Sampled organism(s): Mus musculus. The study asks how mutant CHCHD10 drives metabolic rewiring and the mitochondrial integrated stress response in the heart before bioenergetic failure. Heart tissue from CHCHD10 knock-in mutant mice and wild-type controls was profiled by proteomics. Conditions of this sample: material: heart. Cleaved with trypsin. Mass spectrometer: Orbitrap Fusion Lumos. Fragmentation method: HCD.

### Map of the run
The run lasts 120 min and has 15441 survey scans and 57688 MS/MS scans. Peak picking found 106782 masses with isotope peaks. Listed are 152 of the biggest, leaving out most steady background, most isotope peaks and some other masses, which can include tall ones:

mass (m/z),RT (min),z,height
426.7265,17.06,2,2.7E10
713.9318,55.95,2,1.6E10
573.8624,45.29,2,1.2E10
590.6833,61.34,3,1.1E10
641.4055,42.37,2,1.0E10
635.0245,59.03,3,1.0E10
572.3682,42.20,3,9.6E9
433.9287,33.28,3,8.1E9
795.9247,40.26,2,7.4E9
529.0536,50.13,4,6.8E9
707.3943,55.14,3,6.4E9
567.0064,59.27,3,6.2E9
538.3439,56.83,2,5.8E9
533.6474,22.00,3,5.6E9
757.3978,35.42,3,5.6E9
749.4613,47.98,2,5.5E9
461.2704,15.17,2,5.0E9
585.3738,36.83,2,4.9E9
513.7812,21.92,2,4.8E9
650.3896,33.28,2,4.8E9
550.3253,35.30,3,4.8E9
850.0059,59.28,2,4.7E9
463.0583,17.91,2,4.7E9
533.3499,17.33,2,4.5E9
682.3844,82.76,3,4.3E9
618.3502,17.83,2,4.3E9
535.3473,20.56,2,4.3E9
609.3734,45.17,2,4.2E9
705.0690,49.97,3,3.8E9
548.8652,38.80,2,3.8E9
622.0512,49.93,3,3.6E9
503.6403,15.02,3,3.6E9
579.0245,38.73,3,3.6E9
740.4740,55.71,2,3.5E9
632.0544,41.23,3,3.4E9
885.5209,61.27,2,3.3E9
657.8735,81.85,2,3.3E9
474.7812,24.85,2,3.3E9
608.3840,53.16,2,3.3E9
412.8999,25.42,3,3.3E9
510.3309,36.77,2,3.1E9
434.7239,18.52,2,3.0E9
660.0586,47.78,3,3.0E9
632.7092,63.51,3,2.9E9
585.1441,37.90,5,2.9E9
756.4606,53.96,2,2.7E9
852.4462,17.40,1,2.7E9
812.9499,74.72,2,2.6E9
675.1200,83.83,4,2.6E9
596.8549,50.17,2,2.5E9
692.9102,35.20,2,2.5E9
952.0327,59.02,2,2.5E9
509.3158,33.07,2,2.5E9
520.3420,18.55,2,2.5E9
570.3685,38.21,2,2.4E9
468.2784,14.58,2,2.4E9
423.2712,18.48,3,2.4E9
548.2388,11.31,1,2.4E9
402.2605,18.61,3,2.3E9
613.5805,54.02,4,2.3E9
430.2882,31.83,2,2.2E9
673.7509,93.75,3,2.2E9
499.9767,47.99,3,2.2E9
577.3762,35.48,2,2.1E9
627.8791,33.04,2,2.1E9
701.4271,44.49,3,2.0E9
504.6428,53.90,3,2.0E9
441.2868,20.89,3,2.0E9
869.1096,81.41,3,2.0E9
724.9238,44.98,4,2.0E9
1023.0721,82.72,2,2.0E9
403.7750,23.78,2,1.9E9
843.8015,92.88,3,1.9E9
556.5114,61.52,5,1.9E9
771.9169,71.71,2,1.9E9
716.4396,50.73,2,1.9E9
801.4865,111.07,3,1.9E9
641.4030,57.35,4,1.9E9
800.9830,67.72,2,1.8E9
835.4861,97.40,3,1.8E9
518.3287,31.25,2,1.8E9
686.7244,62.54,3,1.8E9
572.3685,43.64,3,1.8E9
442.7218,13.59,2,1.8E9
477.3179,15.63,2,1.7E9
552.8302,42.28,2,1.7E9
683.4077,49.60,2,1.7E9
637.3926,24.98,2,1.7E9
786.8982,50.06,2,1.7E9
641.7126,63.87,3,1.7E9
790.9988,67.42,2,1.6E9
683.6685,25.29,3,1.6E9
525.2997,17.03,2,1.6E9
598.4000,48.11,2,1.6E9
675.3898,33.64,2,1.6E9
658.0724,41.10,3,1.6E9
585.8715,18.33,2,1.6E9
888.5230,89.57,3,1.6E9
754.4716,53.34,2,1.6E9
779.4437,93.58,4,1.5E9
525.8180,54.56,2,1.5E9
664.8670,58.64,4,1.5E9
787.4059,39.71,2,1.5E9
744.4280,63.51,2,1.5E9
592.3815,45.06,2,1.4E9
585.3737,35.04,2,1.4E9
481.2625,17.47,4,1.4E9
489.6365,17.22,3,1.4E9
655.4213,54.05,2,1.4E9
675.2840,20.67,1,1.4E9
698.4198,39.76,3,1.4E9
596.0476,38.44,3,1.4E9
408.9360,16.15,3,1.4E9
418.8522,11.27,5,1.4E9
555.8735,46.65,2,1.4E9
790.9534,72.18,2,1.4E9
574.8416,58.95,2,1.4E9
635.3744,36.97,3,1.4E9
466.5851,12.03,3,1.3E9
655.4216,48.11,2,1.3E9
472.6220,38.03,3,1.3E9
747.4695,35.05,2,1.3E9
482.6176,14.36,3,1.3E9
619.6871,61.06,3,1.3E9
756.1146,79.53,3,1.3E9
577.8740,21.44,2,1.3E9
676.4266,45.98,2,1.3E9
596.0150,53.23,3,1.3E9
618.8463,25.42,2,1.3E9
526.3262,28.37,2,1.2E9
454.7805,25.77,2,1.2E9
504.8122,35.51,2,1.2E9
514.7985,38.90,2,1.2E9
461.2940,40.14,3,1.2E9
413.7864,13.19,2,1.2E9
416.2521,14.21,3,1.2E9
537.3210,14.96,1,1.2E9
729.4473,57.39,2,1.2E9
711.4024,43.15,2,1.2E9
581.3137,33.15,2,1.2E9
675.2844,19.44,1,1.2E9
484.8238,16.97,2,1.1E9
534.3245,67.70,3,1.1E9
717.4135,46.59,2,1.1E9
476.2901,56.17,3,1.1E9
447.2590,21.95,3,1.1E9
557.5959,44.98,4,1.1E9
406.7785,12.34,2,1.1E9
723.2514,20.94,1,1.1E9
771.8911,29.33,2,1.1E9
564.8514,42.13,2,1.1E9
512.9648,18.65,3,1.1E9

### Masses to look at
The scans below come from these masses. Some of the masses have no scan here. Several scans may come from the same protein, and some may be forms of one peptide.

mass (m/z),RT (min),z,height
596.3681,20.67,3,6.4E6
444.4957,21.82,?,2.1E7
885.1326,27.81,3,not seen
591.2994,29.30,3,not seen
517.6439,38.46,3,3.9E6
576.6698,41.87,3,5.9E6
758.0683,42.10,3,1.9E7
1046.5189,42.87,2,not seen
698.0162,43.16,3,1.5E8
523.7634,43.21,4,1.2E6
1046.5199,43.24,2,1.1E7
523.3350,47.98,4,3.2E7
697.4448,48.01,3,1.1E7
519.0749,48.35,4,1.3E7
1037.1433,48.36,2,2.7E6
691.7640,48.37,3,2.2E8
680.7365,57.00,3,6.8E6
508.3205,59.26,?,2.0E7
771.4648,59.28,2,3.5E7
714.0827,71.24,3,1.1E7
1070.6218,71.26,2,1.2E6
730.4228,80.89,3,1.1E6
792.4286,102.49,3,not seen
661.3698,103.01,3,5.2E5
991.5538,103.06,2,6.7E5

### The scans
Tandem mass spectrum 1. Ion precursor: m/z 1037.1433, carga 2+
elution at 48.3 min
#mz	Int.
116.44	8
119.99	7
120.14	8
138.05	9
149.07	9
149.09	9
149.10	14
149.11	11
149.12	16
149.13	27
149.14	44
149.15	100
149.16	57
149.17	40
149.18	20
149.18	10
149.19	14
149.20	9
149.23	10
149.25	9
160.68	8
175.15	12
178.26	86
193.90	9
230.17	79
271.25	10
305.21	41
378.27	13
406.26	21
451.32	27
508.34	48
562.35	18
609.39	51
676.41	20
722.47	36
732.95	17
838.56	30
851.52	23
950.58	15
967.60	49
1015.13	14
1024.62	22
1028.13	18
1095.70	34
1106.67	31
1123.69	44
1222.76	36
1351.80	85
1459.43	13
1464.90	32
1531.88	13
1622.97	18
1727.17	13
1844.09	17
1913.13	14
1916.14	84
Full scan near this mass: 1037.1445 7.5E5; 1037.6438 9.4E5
Peptide call: [+304.2071]-TK[+304.2071]EGVVEITGK[+304.2071]
Confidence: high, 99%
From: Heat shock protein beta-1 (Hspb1, P14602)
Labelled peaks: whole tag at 305.21 | a1 at 378.27 | b1 at 406.26 | y1 at 451.32 | y2 at 508.34 | b5 2+ at 562.35 | y3 at 609.39 | b7 2+ at 676.41 | y4 at 722.47 | b8 2+ at 732.95 | b2 at 838.56 | y5 at 851.52 | y6 at 950.58 | b3 at 967.60 | b4 at 1024.62 | precursor-H2O 2+ at 1028.13 | a5 at 1095.70 | y8 at 1106.67 | b5 at 1123.69 | b6 at 1222.76 | b7 at 1351.80 | b8 at 1464.90 | b10 at 1622.97

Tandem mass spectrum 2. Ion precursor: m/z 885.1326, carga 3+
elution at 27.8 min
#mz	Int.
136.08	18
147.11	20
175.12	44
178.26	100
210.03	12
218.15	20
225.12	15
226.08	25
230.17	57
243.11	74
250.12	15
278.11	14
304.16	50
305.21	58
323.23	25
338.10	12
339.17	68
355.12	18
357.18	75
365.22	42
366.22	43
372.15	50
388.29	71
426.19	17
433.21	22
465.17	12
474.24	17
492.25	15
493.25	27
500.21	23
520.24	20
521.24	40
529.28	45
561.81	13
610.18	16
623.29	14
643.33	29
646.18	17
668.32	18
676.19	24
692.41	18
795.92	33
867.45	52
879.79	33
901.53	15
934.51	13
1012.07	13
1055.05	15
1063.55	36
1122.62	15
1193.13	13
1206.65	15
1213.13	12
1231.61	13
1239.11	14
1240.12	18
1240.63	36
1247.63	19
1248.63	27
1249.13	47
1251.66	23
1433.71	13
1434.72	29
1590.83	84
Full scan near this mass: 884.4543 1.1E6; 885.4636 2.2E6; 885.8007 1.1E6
Peptide call: NQEQMK[+304.2071]PLEEK[+304.2071]QEEER
Confidence: high, 99%
From: 26S proteasome regulatory subunit 4 (Psmc1, P62192)
Labelled peaks: y1 at 175.12 | b2-NH3 at 226.08 | b2 at 243.11 | y2 at 304.16 | whole tag at 305.21 | b3-NH3 at 355.12 | b3 at 372.15 | y3 at 433.21 | b4 at 500.21 | y6 2+ at 561.81 | int(QMK[+304.2071]) at 692.41 | y10 2+ at 795.92 | int(PLEEK[+304.2071]) at 901.53 | y11 2+ at 1012.07 | b6 at 1063.55 | y6 at 1122.62 | b15-NH3 2+ at 1231.61 | b15 2+ at 1240.12 | b15 2+ 13C at 1240.63 | y7 at 1251.66 | y10 at 1590.83

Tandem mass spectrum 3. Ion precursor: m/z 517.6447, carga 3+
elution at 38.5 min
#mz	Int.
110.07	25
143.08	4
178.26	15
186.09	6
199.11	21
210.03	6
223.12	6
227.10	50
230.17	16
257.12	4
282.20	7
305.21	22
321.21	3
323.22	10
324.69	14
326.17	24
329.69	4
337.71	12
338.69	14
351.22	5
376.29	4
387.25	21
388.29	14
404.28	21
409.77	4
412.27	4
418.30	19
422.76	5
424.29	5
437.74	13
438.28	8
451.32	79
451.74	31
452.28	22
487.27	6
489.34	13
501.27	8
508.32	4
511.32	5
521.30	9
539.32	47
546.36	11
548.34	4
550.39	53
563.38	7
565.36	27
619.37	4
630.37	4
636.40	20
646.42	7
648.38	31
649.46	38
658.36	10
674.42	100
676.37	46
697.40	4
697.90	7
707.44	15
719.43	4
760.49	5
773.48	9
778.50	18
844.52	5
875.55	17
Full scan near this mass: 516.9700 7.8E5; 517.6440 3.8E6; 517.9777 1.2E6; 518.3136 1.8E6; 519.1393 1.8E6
Peptide call: [+304.2071]-FSHPQ[+0.9840]VVK[+304.2071]
Confidence: high, 99%
From: Glycosylphosphatidylinositol-anchored high density lipoprotein-binding protein 1 (Gpihbp1, Q9D1N2)
Labelled peaks: imm. H at 110.07 | int(PQ[+0.9840]-CO) at 199.11 | int(PQ[+0.9840]) at 227.10 | whole tag at 305.21 | int(PQ[+0.9840]V) at 326.17 | b3-H2O 2+ at 329.69 | b3 2+ at 338.69 | a1 at 424.29 | y5 2+ at 438.28 | y1 at 451.32 | b5 2+ at 451.74 | b1 at 452.28 | b6 2+ at 501.27 | a2 at 511.32 | b2-H2O at 521.30 | b2 at 539.32 | y2 at 550.39 | a3 at 648.38 | y3 at 649.46 | b3-H2O at 658.36 | b3 at 676.37 | y4-H2O at 760.49 | y4 at 778.50 | y5 at 875.55

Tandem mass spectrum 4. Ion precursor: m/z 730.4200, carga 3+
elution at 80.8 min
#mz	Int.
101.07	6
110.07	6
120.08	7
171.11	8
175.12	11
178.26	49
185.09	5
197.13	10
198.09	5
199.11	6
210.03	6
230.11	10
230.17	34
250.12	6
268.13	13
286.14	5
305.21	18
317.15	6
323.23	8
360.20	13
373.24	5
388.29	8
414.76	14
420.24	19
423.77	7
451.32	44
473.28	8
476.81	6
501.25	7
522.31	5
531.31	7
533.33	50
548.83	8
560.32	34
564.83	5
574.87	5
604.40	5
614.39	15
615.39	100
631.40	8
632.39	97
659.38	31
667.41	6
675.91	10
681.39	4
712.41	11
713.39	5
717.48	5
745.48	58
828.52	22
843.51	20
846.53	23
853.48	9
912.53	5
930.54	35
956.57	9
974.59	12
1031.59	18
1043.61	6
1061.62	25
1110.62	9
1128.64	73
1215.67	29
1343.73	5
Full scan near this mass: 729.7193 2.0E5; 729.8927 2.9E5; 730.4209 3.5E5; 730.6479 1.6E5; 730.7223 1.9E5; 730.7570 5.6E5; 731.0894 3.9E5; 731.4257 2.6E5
Peptide call: [+304.2071]-DIVLTQSPTSLAVSLGQR
Confidence: medium, 75%
Labelled peaks: imm. Q at 101.07 | int(AV) at 171.11 | y1 at 175.12 | int(SP) at 185.09 | int(PT) at 199.11 | int(TQ) at 230.11 | int(SPT-H2O) at 268.13 | int(SPT) at 286.14 | whole tag at 305.21 | int(TQS) at 317.15 | y3 at 360.20 | b1 at 420.24 | y4 at 473.28 | b2 at 533.33 | y5 at 560.32 | y11 2+ at 564.83 | a3 at 604.40 | b3-H2O at 614.39 | b3 at 632.39 | y6 at 659.38 | y7-H2O at 712.41 | y7-NH3 at 713.39 | a4 at 717.48 | b4 at 745.48 | b5-H2O at 828.52 | y8 at 843.51 | b5 at 846.53 | y9-H2O at 912.53 | y9 at 930.54 | b6-H2O at 956.57 | b6 at 974.59 | y10 at 1031.59 | b7-H2O at 1043.61 | b7 at 1061.62 | y11-H2O at 1110.62 | y11 at 1128.64 | y12 at 1215.67 | y13 at 1343.73

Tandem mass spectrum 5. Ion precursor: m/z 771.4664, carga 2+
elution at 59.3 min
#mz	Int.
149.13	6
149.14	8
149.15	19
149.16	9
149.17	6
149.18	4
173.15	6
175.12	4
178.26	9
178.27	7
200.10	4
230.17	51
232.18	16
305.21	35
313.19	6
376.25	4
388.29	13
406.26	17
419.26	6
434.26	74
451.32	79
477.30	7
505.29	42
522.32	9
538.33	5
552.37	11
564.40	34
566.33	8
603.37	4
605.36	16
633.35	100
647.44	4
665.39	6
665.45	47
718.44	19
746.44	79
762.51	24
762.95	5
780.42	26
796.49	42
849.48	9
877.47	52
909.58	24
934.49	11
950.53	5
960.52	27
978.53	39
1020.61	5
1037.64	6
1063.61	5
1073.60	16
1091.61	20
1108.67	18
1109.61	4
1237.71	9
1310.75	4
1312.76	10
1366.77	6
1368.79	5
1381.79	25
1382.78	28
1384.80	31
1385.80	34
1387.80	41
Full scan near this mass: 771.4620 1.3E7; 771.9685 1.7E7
Peptide call: [+304.2071]-EAQLMTLK[+304.2071]
Confidence: high, 99%
From: Glycerol-3-phosphate dehydrogenase, mitochondrial (Gpd2, Q64521)
Labelled peaks: int(AQ) at 200.10 | whole tag at 305.21 | int(AQL) at 313.19 | a1 at 406.26 | b1 at 434.26 | y1 at 451.32 | a2 at 477.30 | b2 at 505.29 | y2 at 564.40 | a3 at 605.36 | b3 at 633.35 | y3-H2O at 647.44 | y3 at 665.45 | a4 at 718.44 | b4 at 746.44 | precursor-NH3 2+ at 762.95 | y4 at 796.49 | a5 at 849.48 | b5 at 877.47 | y5 at 909.58 | a6 at 950.53 | b6-H2O at 960.52 | b6 at 978.53 | y6-NH3 at 1020.61 | y6 at 1037.64 | a7 at 1063.61 | b7-H2O at 1073.60 | b7 at 1091.61 | y7 at 1108.67

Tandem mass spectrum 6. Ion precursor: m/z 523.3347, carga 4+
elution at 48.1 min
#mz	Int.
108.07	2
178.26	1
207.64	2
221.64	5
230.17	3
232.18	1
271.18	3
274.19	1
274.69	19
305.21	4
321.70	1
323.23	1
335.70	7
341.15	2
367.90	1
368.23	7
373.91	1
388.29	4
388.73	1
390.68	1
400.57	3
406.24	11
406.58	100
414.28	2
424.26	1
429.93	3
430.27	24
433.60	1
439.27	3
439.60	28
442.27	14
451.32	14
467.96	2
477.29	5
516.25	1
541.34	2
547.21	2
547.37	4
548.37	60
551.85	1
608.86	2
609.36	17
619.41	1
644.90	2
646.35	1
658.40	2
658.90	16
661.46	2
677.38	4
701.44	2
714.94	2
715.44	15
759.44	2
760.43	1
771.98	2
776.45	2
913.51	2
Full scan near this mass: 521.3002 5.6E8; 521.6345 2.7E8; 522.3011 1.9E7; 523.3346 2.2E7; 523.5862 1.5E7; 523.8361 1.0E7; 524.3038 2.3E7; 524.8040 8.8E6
Peptide call: [+304.2071]-HVEK[+304.2071]DVLIPK[+304.2071]
Confidence: high, 99%
From: COX assembly mitochondrial protein homolog (Cmc1, Q9CPZ8)
Labelled peaks: b1 2+ at 221.64 | b2 2+ at 271.18 | y2 2+ at 274.69 | whole tag at 305.21 | b3 2+ at 335.70 | b4 3+ at 368.23 | b5 3+ at 406.58 | a1 at 414.28 | b6 3+ at 439.60 | b1 at 442.27 | y1 at 451.32 | b7 3+ at 477.29 | b2 at 541.34 | y2 at 548.37 | b4 2+ at 551.85 | b5 2+ at 609.36 | b6 2+ at 658.90 | y3 at 661.46 | int(EK[+304.2071]D) at 677.38 | b7 2+ at 715.44 | b8 2+ at 771.98 | int(VEK[+304.2071]D) at 776.45

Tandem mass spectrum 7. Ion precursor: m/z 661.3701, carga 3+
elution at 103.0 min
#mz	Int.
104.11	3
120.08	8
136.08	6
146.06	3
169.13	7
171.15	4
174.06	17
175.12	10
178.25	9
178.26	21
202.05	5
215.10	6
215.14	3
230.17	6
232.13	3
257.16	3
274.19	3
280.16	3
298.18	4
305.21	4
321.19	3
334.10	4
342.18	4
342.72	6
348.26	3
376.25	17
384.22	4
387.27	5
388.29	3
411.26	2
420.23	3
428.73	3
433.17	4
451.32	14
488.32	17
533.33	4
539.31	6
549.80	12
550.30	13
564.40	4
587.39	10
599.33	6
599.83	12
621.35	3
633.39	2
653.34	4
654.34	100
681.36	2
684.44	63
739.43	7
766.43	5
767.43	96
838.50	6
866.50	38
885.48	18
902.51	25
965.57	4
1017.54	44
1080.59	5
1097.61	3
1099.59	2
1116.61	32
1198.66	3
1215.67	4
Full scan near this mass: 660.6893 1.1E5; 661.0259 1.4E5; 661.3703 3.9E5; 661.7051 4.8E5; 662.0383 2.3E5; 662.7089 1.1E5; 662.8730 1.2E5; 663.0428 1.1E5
Peptide call: [+304.2071]-AYDLVVDW[+31.9898]PVTLVR
Confidence: fairly high, 90%
From: NADH dehydrogenase [ubiquinone] 1 beta subcomplex subunit 10 (Ndufb10, Q9DCS9)
Labelled peaks: imm. Y at 136.08 | y1 at 175.12 | int(VD) at 215.10 | int(TL) at 215.14 | y2-NH3 at 257.16 | y2 at 274.19 | int(PVT-H2O) at 280.16 | int(PVT) at 298.18 | whole tag at 305.21 | int(DW[+31.9898]) at 334.10 | y6 2+ at 342.72 | a1 at 348.26 | b1 at 376.25 | y3 at 387.27 | int(PVTL) at 411.26 | int(VDW[+31.9898]) at 433.17 | y4 at 488.32 | b2 at 539.31 | y9-H2O 2+ at 549.80 | y9-NH3 2+ at 550.30 | y5 at 587.39 | y10-H2O 2+ at 599.33 | y10-NH3 2+ at 599.83 | b3 at 654.34 | y6 at 684.44 | a4 at 739.43 | b4 at 767.43 | a5 at 838.50 | b5 at 866.50 | y7-NH3 at 885.48 | y7 at 902.51 | b6 at 965.57 | y8 at 1017.54 | b7 at 1080.59 | y9-NH3 at 1099.59 | y9 at 1116.61 | y10-NH3 at 1198.66 | y10 at 1215.67

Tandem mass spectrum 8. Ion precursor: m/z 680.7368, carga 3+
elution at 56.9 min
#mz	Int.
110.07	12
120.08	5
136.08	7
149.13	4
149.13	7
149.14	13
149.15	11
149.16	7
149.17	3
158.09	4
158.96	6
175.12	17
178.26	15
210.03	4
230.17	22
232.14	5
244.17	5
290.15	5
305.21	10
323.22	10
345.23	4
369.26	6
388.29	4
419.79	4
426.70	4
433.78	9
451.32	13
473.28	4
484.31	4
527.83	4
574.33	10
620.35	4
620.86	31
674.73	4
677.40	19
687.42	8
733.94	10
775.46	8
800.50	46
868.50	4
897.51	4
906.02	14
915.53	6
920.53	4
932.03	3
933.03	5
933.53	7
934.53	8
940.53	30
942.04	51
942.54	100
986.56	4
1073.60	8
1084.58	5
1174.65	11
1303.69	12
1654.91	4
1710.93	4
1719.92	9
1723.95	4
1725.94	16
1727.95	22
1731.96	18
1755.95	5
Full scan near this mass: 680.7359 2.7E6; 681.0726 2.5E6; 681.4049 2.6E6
Peptide call: [+304.2071]-K[+304.2071]ETSADILTQIGR
Confidence: high, 99%
From: Voltage-gated monoatomic cation channel TMEM109 (Tmem109, Q3UBX0)
Labelled peaks: y1-NH3 at 158.09 | y1 at 175.12 | y2 at 232.14 | whole tag at 305.21 | y3 at 345.23 | b1 2+ at 369.26 | b2 2+ at 433.78 | y4 at 473.28 | b3 2+ at 484.31 | b4 2+ at 527.83 | y5 at 574.33 | b6 2+ at 620.86 | precursor-H2O 3+ at 674.73 | b7 2+ at 677.40 | y6 at 687.42 | b8 2+ at 733.94 | b9-H2O 2+ at 775.46 | y7 at 800.50 | y8-H2O at 897.51 | y8 at 915.53 | y9 at 986.56 | y10 at 1073.60 | y11 at 1174.65 | y12 at 1303.69

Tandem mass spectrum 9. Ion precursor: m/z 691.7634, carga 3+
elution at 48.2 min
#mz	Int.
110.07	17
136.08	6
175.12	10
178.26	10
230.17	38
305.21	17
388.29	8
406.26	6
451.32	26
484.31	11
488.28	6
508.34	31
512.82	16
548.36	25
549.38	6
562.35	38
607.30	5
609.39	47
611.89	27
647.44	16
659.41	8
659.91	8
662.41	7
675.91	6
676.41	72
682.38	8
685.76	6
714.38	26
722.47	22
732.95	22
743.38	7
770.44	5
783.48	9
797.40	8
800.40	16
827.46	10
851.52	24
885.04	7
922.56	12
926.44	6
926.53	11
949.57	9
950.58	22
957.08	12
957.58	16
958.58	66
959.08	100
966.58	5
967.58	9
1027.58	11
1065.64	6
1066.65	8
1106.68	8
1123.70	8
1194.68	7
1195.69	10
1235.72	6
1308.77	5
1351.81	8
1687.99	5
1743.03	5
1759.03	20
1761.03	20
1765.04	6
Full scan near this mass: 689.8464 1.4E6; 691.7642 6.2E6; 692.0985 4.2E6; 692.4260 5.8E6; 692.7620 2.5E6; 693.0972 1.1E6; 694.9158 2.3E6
The same neutral mass as scan 1, in a different charge state and at about the same time. The peaks in common include that scan's b8 2+, y1, y2, y3, y4, y5, y6 and y8.
Peptide call: [+304.2071]-TK[+304.2071]EGVVEITGK[+304.2071]
Confidence: high, 99%
From: Heat shock protein beta-1 (Hspb1, P14602)
Labelled peaks: whole tag at 305.21 | b1 at 406.26 | y1 at 451.32 | b3 2+ at 484.31 | y2 at 508.34 | b4 2+ at 512.82 | b5 2+ at 562.35 | y3 at 609.39 | b6 2+ at 611.89 | b7 2+ at 676.41 | precursor-H2O 3+ at 685.76 | y4 at 722.47 | b8 2+ at 732.95 | b9 2+ at 783.48 | y5 at 851.52 | y6 at 950.58 | y8 at 1106.68 | b5 at 1123.70 | y9 at 1235.72 | b7 at 1351.81

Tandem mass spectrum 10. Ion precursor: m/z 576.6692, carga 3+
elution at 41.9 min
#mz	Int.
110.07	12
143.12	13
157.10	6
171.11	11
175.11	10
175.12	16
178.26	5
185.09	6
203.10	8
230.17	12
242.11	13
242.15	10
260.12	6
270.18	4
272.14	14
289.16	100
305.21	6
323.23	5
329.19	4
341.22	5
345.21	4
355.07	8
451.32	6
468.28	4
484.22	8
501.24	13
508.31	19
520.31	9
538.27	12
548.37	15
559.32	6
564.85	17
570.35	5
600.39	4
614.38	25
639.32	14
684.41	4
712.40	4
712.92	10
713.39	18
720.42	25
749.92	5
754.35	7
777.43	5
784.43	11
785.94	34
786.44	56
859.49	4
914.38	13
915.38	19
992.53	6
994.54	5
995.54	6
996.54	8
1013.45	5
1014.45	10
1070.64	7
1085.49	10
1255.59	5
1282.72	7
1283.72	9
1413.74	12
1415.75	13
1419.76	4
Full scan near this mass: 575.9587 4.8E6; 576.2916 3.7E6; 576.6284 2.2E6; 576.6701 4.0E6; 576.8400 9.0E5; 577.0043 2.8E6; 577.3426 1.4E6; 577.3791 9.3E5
Peptide call: [+304.2071]-YK[+304.2071]DLVPDNR
Confidence: high, 99%
From: RNA transcription, translation and transport factor protein (RTRAF, Q9CQE8)
Labelled peaks: y1 at 175.12 | y2-NH3 at 272.14 | y2 at 289.16 | whole tag at 305.21 | b1 at 468.28 | y4-NH3 at 484.22 | y4 at 501.24 | b3 2+ at 508.31 | b4 2+ at 564.85 | b5 2+ at 614.38 | y6 at 713.39 | b7 2+ at 720.42

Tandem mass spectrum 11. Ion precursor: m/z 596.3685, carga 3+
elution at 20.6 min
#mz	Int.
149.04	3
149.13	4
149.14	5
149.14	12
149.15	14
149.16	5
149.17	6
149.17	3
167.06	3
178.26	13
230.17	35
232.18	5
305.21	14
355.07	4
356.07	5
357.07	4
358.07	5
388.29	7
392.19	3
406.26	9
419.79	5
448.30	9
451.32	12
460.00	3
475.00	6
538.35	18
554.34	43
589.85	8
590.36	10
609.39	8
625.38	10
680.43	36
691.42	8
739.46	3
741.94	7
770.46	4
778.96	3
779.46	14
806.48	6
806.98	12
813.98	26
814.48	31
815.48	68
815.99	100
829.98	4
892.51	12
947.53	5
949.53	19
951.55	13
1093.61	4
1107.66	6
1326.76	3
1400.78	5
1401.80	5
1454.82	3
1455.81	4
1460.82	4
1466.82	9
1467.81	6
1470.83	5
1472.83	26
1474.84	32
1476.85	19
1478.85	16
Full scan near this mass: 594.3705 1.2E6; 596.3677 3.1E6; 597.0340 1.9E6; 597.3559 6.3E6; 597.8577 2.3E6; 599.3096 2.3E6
Peptide call: [+304.2071]-TK[+304.2071]GPDAASK[+304.2071]
Confidence: high, 99%
From: 26S proteasome regulatory subunit 4 (Psmc1, P62192)
Labelled peaks: whole tag at 305.21 | b1 at 406.26 | b2 2+ at 419.79 | b3 2+ at 448.30 | y1 at 451.32 | y2 at 538.35 | b5 2+ at 554.34 | b6 2+ at 589.85 | precursor-H2O 3+ at 590.36 | y3 at 609.39 | b7 2+ at 625.38 | y4 at 680.43 | y8 2+ at 691.42 | y6 at 892.51 | y7 at 949.53 | b5 at 1107.66

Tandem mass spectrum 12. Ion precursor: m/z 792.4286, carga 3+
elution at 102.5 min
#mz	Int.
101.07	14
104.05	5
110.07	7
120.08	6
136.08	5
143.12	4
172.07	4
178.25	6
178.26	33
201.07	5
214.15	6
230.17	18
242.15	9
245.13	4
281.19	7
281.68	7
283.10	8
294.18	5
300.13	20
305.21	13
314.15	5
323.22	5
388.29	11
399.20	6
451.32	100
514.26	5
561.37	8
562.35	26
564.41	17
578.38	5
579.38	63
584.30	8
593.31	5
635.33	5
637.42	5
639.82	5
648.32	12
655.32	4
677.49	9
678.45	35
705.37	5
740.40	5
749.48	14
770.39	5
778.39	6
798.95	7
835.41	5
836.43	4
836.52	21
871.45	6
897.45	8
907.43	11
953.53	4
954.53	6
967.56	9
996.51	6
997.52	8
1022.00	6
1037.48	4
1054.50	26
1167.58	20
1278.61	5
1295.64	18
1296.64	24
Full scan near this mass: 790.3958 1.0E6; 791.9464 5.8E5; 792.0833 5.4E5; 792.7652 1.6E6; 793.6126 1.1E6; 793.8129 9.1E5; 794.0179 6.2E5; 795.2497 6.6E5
Peptide call: NGQVELHEFLQLMSAVQK[+304.2071]
Confidence: high, 99%
From: Glycerol-3-phosphate dehydrogenase, mitochondrial (Gpd2, Q64521)
Labelled peaks: imm. Q at 101.07 | imm. M at 104.05 | imm. H at 110.07 | imm. F at 120.08 | b2 at 172.07 | int(LQ-CO) at 214.15 | int(LQ) at 242.15 | int(LM) at 245.13 | y2-NH3 2+ at 281.68 | b3-NH3 at 283.10 | b3 at 300.13 | whole tag at 305.21 | b4 at 399.20 | y1 at 451.32 | y2-H2O at 561.37 | y2-NH3 at 562.35 | y2 at 579.38 | b10 2+ at 584.30 | b11-NH3 2+ at 639.82 | b11 2+ at 648.32 | y3 at 678.45 | y4 at 749.48 | b13 2+ at 770.39 | b7 at 778.39 | y5 at 836.52 | b8 at 907.43 | y6 at 967.56 | b9-NH3 at 1037.48 | b9 at 1054.50 | b10 at 1167.58 | b11-NH3 at 1278.61 | b11 at 1295.64 | b11 13C at 1296.64

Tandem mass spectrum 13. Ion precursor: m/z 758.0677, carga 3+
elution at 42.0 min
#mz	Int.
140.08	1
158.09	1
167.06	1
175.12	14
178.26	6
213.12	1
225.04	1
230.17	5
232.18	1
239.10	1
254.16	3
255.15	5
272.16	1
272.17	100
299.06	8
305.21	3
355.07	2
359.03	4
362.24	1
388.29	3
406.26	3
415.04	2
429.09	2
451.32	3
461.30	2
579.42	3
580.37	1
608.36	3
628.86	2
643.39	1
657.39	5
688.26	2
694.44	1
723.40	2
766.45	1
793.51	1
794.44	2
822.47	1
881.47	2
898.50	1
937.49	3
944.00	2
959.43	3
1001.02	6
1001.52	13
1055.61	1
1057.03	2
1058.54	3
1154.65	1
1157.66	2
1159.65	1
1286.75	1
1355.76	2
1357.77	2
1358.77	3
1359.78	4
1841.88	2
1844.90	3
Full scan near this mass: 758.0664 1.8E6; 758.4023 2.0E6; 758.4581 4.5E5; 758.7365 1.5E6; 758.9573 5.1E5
Peptide call: [+304.2071]-TTTWSK[+304.2071]PTMQDDPR
Confidence: high, 99%
From: E3 ubiquitin-protein ligase NEDD4 (Nedd4, P46935)
Labelled peaks: y1-NH3 at 158.09 | y1 at 175.12 | y2-H2O at 254.16 | y2-NH3 at 255.15 | y2 at 272.17 | whole tag at 305.21 | b1 at 406.26 | a3 at 580.37 | b3 at 608.36 | b6 2+ at 657.39 | int(PTMQDD) at 688.26 | a4 at 766.45 | b4 at 794.44 | b5 at 881.47 | y8 at 959.43 | b12 2+ at 1001.02 | b12 2+ 13C at 1001.52

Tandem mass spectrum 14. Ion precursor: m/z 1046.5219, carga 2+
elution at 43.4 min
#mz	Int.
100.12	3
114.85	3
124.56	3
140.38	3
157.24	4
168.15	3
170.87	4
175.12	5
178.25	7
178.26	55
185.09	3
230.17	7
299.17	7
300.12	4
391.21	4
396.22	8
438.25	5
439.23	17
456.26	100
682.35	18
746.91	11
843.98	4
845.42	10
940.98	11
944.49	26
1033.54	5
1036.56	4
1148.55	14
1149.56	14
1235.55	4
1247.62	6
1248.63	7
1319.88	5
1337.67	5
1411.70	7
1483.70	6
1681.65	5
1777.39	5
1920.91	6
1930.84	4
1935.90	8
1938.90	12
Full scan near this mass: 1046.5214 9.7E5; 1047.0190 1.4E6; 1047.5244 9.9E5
Peptide call: PDSWDK[+304.2071]DVYPEPPSR
Confidence: high, 98%
From: NADH dehydrogenase [ubiquinone] 1 beta subcomplex subunit 10 (Ndufb10, Q9DCS9)
Labelled peaks: y1 at 175.12 | a2 at 185.09 | b3 at 300.12 | y4-H2O at 438.25 | y4-NH3 at 439.23 | y4 at 456.26 | y6 at 682.35 | y7 at 845.42 | y8 at 944.49 | b6 at 1033.54 | b7 at 1148.55 | b7 13C at 1149.56 | b8 at 1247.62 | b8 13C at 1248.63

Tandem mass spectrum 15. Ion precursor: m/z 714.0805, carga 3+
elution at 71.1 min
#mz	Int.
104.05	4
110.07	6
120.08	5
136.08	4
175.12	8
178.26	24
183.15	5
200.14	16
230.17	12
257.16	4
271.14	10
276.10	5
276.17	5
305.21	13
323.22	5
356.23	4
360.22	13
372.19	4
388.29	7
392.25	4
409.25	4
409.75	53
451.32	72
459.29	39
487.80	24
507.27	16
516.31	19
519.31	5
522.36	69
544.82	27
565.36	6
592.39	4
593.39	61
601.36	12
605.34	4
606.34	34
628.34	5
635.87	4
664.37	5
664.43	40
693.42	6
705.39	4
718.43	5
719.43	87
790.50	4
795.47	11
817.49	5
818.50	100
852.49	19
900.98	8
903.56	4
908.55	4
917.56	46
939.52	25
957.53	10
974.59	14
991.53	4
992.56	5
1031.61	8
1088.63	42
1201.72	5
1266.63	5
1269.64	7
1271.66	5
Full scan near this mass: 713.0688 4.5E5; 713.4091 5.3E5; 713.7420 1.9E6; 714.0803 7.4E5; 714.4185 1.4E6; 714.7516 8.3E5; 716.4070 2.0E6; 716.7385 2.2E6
Peptide call: [+304.2071]-SDVIVVGGGISGMAAAK[+304.2071]
Confidence: high, 99%
From: Amine oxidase [flavin-containing] B (Maob, Q8BW75)
Labelled peaks: imm. M at 104.05 | int(VGGG) at 271.14 | int(SGM) at 276.10 | whole tag at 305.21 | b1 at 392.25 | y1 at 451.32 | b2 at 507.27 | y2 at 522.36 | y3 at 593.39 | b3 at 606.34 | y4 at 664.43 | b4 at 719.43 | a5 at 790.50 | y5 at 795.47 | y15 2+ at 817.49 | b5 at 818.50 | y6 at 852.49 | b6 at 917.56 | y7 at 939.52 | b7 at 974.59 | b8 at 1031.61 | b9 at 1088.63 | b10 at 1201.72

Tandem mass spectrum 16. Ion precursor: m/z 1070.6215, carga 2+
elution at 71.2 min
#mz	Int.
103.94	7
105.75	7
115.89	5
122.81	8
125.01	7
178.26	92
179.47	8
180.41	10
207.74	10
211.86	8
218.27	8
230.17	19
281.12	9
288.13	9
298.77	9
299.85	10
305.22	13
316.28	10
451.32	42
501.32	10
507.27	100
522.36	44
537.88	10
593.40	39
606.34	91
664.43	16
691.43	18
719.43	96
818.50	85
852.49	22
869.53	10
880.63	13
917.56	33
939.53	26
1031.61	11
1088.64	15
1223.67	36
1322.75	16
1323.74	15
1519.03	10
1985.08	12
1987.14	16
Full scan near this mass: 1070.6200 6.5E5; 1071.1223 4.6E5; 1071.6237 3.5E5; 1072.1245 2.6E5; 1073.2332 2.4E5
The same neutral mass as scan 15, in a different charge state and at about the same time. Shared peaks include that scan's b8, b9, y1, y2, y3, y4, y6 and y7.
Peptide call: [+304.2071]-SDVIVVGGGISGMAAAK[+304.2071]
Confidence: high, 99%
From: Amine oxidase [flavin-containing] B (Maob, Q8BW75)
Labelled peaks: whole tag at 305.22 | y1 at 451.32 | b2 at 507.27 | y2 at 522.36 | y3 at 593.40 | b3 at 606.34 | y4 at 664.43 | a4 at 691.43 | b4 at 719.43 | b5 at 818.50 | y6 at 852.49 | b6 at 917.56 | y7 at 939.53 | b8 at 1031.61 | b9 at 1088.64 | y11 at 1223.67 | y12 at 1322.75

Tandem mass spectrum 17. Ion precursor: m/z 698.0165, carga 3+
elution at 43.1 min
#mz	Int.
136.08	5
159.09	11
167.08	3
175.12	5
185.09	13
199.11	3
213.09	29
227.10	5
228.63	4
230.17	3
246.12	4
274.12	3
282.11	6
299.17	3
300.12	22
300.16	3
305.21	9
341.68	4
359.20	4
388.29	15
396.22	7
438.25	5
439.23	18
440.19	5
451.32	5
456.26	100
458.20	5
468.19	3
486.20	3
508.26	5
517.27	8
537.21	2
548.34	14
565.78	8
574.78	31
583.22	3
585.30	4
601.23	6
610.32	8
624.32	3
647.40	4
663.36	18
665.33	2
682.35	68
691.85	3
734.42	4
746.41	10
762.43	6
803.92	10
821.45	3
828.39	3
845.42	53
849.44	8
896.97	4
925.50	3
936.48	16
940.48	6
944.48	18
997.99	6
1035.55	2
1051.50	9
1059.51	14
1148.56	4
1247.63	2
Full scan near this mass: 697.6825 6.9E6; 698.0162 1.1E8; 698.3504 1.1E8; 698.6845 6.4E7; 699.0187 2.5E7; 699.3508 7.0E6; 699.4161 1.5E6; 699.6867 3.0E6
The same neutral mass as scan 14, in a different charge state and at about the same time. Shared peaks include scan 14's b3, b7, b8, y1, y4, y6, y7 and y8.
Peptide call: PDSWDK[+304.2071]DVYPEPPSR
Confidence: high, 99%
From: NADH dehydrogenase [ubiquinone] 1 beta subcomplex subunit 10 (Ndufb10, Q9DCS9)
Labelled peaks: imm. Y at 136.08 | imm. W at 159.09 | y1 at 175.12 | a2 at 185.09 | int(PE-CO) at 199.11 | b2 at 213.09 | int(PE) at 227.10 | y4 2+ at 228.63 | int(SW-CO) at 246.12 | int(SW) at 274.12 | b3-H2O at 282.11 | b3 at 300.12 | whole tag at 305.21 | y6 2+ at 341.68 | y3 at 359.20 | y4-H2O at 438.25 | y4-NH3 at 439.23 | y4 at 456.26 | a4 at 458.20 | b4-H2O at 468.19 | b4 at 486.20 | b6-H2O 2+ at 508.26 | b6 2+ at 517.27 | int(DK[+304.2071]) at 548.34 | b7-H2O 2+ at 565.78 | b7 2+ at 574.78 | b5-H2O at 583.22 | y5 at 585.30 | b5 at 601.23 | b8 2+ at 624.32 | int(K[+304.2071]DV) at 647.40 | int(DK[+304.2071]D) at 663.36 | y6-NH3 at 665.33 | y6 at 682.35 | y10 2+ at 746.41 | int(DK[+304.2071]DV) at 762.43 | y11 2+ at 803.92 | int(SWDK[+304.2071]) at 821.45 | y7-NH3 at 828.39 | y7 at 845.42 | int(WDK[+304.2071]D) at 849.44 | y12 2+ at 896.97 | y13 2+ at 940.48 | y8 at 944.48 | y14 2+ at 997.99 | y9 at 1059.51 | b7 at 1148.56 | b8 at 1247.63

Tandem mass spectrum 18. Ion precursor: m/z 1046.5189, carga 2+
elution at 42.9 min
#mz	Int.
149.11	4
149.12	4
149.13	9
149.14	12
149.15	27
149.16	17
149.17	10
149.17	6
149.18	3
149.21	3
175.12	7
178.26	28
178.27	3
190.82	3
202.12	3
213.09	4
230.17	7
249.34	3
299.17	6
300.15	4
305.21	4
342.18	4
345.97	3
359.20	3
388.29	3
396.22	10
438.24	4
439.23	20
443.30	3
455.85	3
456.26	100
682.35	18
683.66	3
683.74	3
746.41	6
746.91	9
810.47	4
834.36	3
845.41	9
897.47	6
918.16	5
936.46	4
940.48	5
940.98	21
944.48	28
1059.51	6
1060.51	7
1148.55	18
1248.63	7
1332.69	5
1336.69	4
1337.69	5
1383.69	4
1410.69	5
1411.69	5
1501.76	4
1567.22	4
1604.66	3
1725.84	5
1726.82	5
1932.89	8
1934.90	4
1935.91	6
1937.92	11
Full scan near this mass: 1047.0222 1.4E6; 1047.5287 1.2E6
Same neutral mass as scan 17, in a different charge state and at about the same time. Recurring here: scan 17's y3, y4, y6, y7, y8, y9, y10 2+ and y13 2+.
Peptide call: PDSWDK[+304.2071]DVYPEPPSR
Confidence: high, 99%
From: NADH dehydrogenase [ubiquinone] 1 beta subcomplex subunit 10 (Ndufb10, Q9DCS9)
Labelled peaks: y1 at 175.12 | b2 at 213.09 | whole tag at 305.21 | y3-NH3 at 342.18 | y3 at 359.20 | y4-H2O at 438.24 | y4-NH3 at 439.23 | y4 at 456.26 | y6 at 682.35 | y10 2+ at 746.41 | y10 2+ 13C at 746.91 | int(K[+304.2071]DVY) at 810.47 | y7 at 845.41 | y13 2+ at 940.48 | y8 at 944.48 | y9 at 1059.51 | y9 13C at 1060.51 | b7 at 1148.55 | b9 at 1410.69 | b9 13C at 1411.69

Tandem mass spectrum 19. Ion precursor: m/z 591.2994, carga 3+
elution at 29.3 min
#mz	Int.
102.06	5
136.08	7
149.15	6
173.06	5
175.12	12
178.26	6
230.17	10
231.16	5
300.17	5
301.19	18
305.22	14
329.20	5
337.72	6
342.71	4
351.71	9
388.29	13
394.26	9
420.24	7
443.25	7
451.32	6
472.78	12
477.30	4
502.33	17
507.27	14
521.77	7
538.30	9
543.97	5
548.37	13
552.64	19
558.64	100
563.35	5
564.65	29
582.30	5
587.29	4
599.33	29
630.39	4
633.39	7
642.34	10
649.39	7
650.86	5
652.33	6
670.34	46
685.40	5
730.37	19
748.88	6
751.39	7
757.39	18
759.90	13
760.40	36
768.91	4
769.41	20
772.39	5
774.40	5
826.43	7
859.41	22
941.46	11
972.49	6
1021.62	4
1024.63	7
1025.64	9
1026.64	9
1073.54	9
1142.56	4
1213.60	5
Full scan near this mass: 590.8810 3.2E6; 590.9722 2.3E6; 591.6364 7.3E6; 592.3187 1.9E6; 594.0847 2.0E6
Peptide call: [+304.2071]-RAS[+79.9663]TIEMPQQAR
Confidence: high, 98%
From: Phospholamban (Pln, P61014)
Labelled peaks: imm. E at 102.06 | y1 at 175.12 | b1 2+ at 231.16 | y5 2+ at 300.17 | b3-H3PO4 2+ at 301.19 | whole tag at 305.22 | b4-H3PO4 2+ at 351.71 | b6-H3PO4 2+ at 472.78 | b6 2+ at 521.77 | b7-H3PO4 2+ at 538.30 | precursor-H3PO4 3+ at 558.64 | y5-NH3 at 582.30 | b7 2+ at 587.29 | y5 at 599.33 | b9-H3PO4 2+ at 650.86 | y6 at 730.37 | y7 at 859.41 | y8 at 972.49 | y9 at 1073.54 | y10-H3PO4 at 1142.56 | y11-H3PO4 at 1213.60

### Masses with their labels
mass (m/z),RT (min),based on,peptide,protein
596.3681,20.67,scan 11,[+304.2071]-TK[+304.2071]GPDAASK[+304.2071],Psmc1
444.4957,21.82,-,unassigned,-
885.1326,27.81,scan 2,NQEQMK[+304.2071]PLEEK[+304.2071]QEEER,Psmc1
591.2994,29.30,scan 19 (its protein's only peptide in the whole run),[+304.2071]-RAS[+79.9663]TIEMPQQAR,Pln (rests on one peptide)
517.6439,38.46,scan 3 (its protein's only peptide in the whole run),[+304.2071]-FSHPQ[+0.9840]VVK[+304.2071],Gpihbp1 (rests on one peptide)
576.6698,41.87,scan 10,[+304.2071]-YK[+304.2071]DLVPDNR,RTRAF
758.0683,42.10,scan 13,[+304.2071]-TTTWSK[+304.2071]PTMQDDPR,Nedd4
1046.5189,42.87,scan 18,PDSWDK[+304.2071]DVYPEPPSR,Ndufb10
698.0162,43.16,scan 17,PDSWDK[+304.2071]DVYPEPPSR,Ndufb10
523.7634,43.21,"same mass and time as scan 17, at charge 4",PDSWDK[+304.2071]DVYPEPPSR,Ndufb10
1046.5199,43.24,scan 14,PDSWDK[+304.2071]DVYPEPPSR,Ndufb10
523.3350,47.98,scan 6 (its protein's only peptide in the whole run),[+304.2071]-HVEK[+304.2071]DVLIPK[+304.2071],Cmc1 (rests on one peptide)
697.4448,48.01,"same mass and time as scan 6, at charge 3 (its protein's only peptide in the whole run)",[+304.2071]-HVEK[+304.2071]DVLIPK[+304.2071],Cmc1 (rests on one peptide)
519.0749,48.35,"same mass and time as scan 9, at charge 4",[+304.2071]-TK[+304.2071]EGVVEITGK[+304.2071],Hspb1
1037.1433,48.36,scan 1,[+304.2071]-TK[+304.2071]EGVVEITGK[+304.2071],Hspb1
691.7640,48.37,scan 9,[+304.2071]-TK[+304.2071]EGVVEITGK[+304.2071],Hspb1
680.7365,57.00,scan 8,[+304.2071]-K[+304.2071]ETSADILTQIGR,Tmem109
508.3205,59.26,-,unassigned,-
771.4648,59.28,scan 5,[+304.2071]-EAQLMTLK[+304.2071],Gpd2
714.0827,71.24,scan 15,[+304.2071]-SDVIVVGGGISGMAAAK[+304.2071],Maob
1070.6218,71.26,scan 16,[+304.2071]-SDVIVVGGGISGMAAAK[+304.2071],Maob
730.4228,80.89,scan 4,[+304.2071]-DIVLTQSPTSLAVSLGQR (uncertain),-
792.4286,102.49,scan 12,NGQVELHEFLQLMSAVQK[+304.2071],Gpd2
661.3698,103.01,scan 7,[+304.2071]-AYDLVVDW[+31.9898]PVTLVR,Ndufb10
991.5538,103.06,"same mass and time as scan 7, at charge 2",[+304.2071]-AYDLVVDW[+31.9898]PVTLVR,Ndufb10

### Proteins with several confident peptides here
- Scans 2 and 11: 2 peptides of 26S proteasome regulatory subunit 4 (Psmc1, P62192). These scans cover residues 40-48 and 81-96 of its 440 residues.
- Scans 5 and 12: 2 peptides of Glycerol-3-phosphate dehydrogenase, mitochondrial (Gpd2, Q64521). These scans cover residues 58-65 and 676-693 of its 727 residues.
- Scans 7, 14, 17 and 18: 2 peptides of NADH dehydrogenase [ubiquinone] 1 beta subcomplex subunit 10 (Ndufb10, Q9DCS9). These scans cover residues 2-16 and 36-49 of its 176 residues.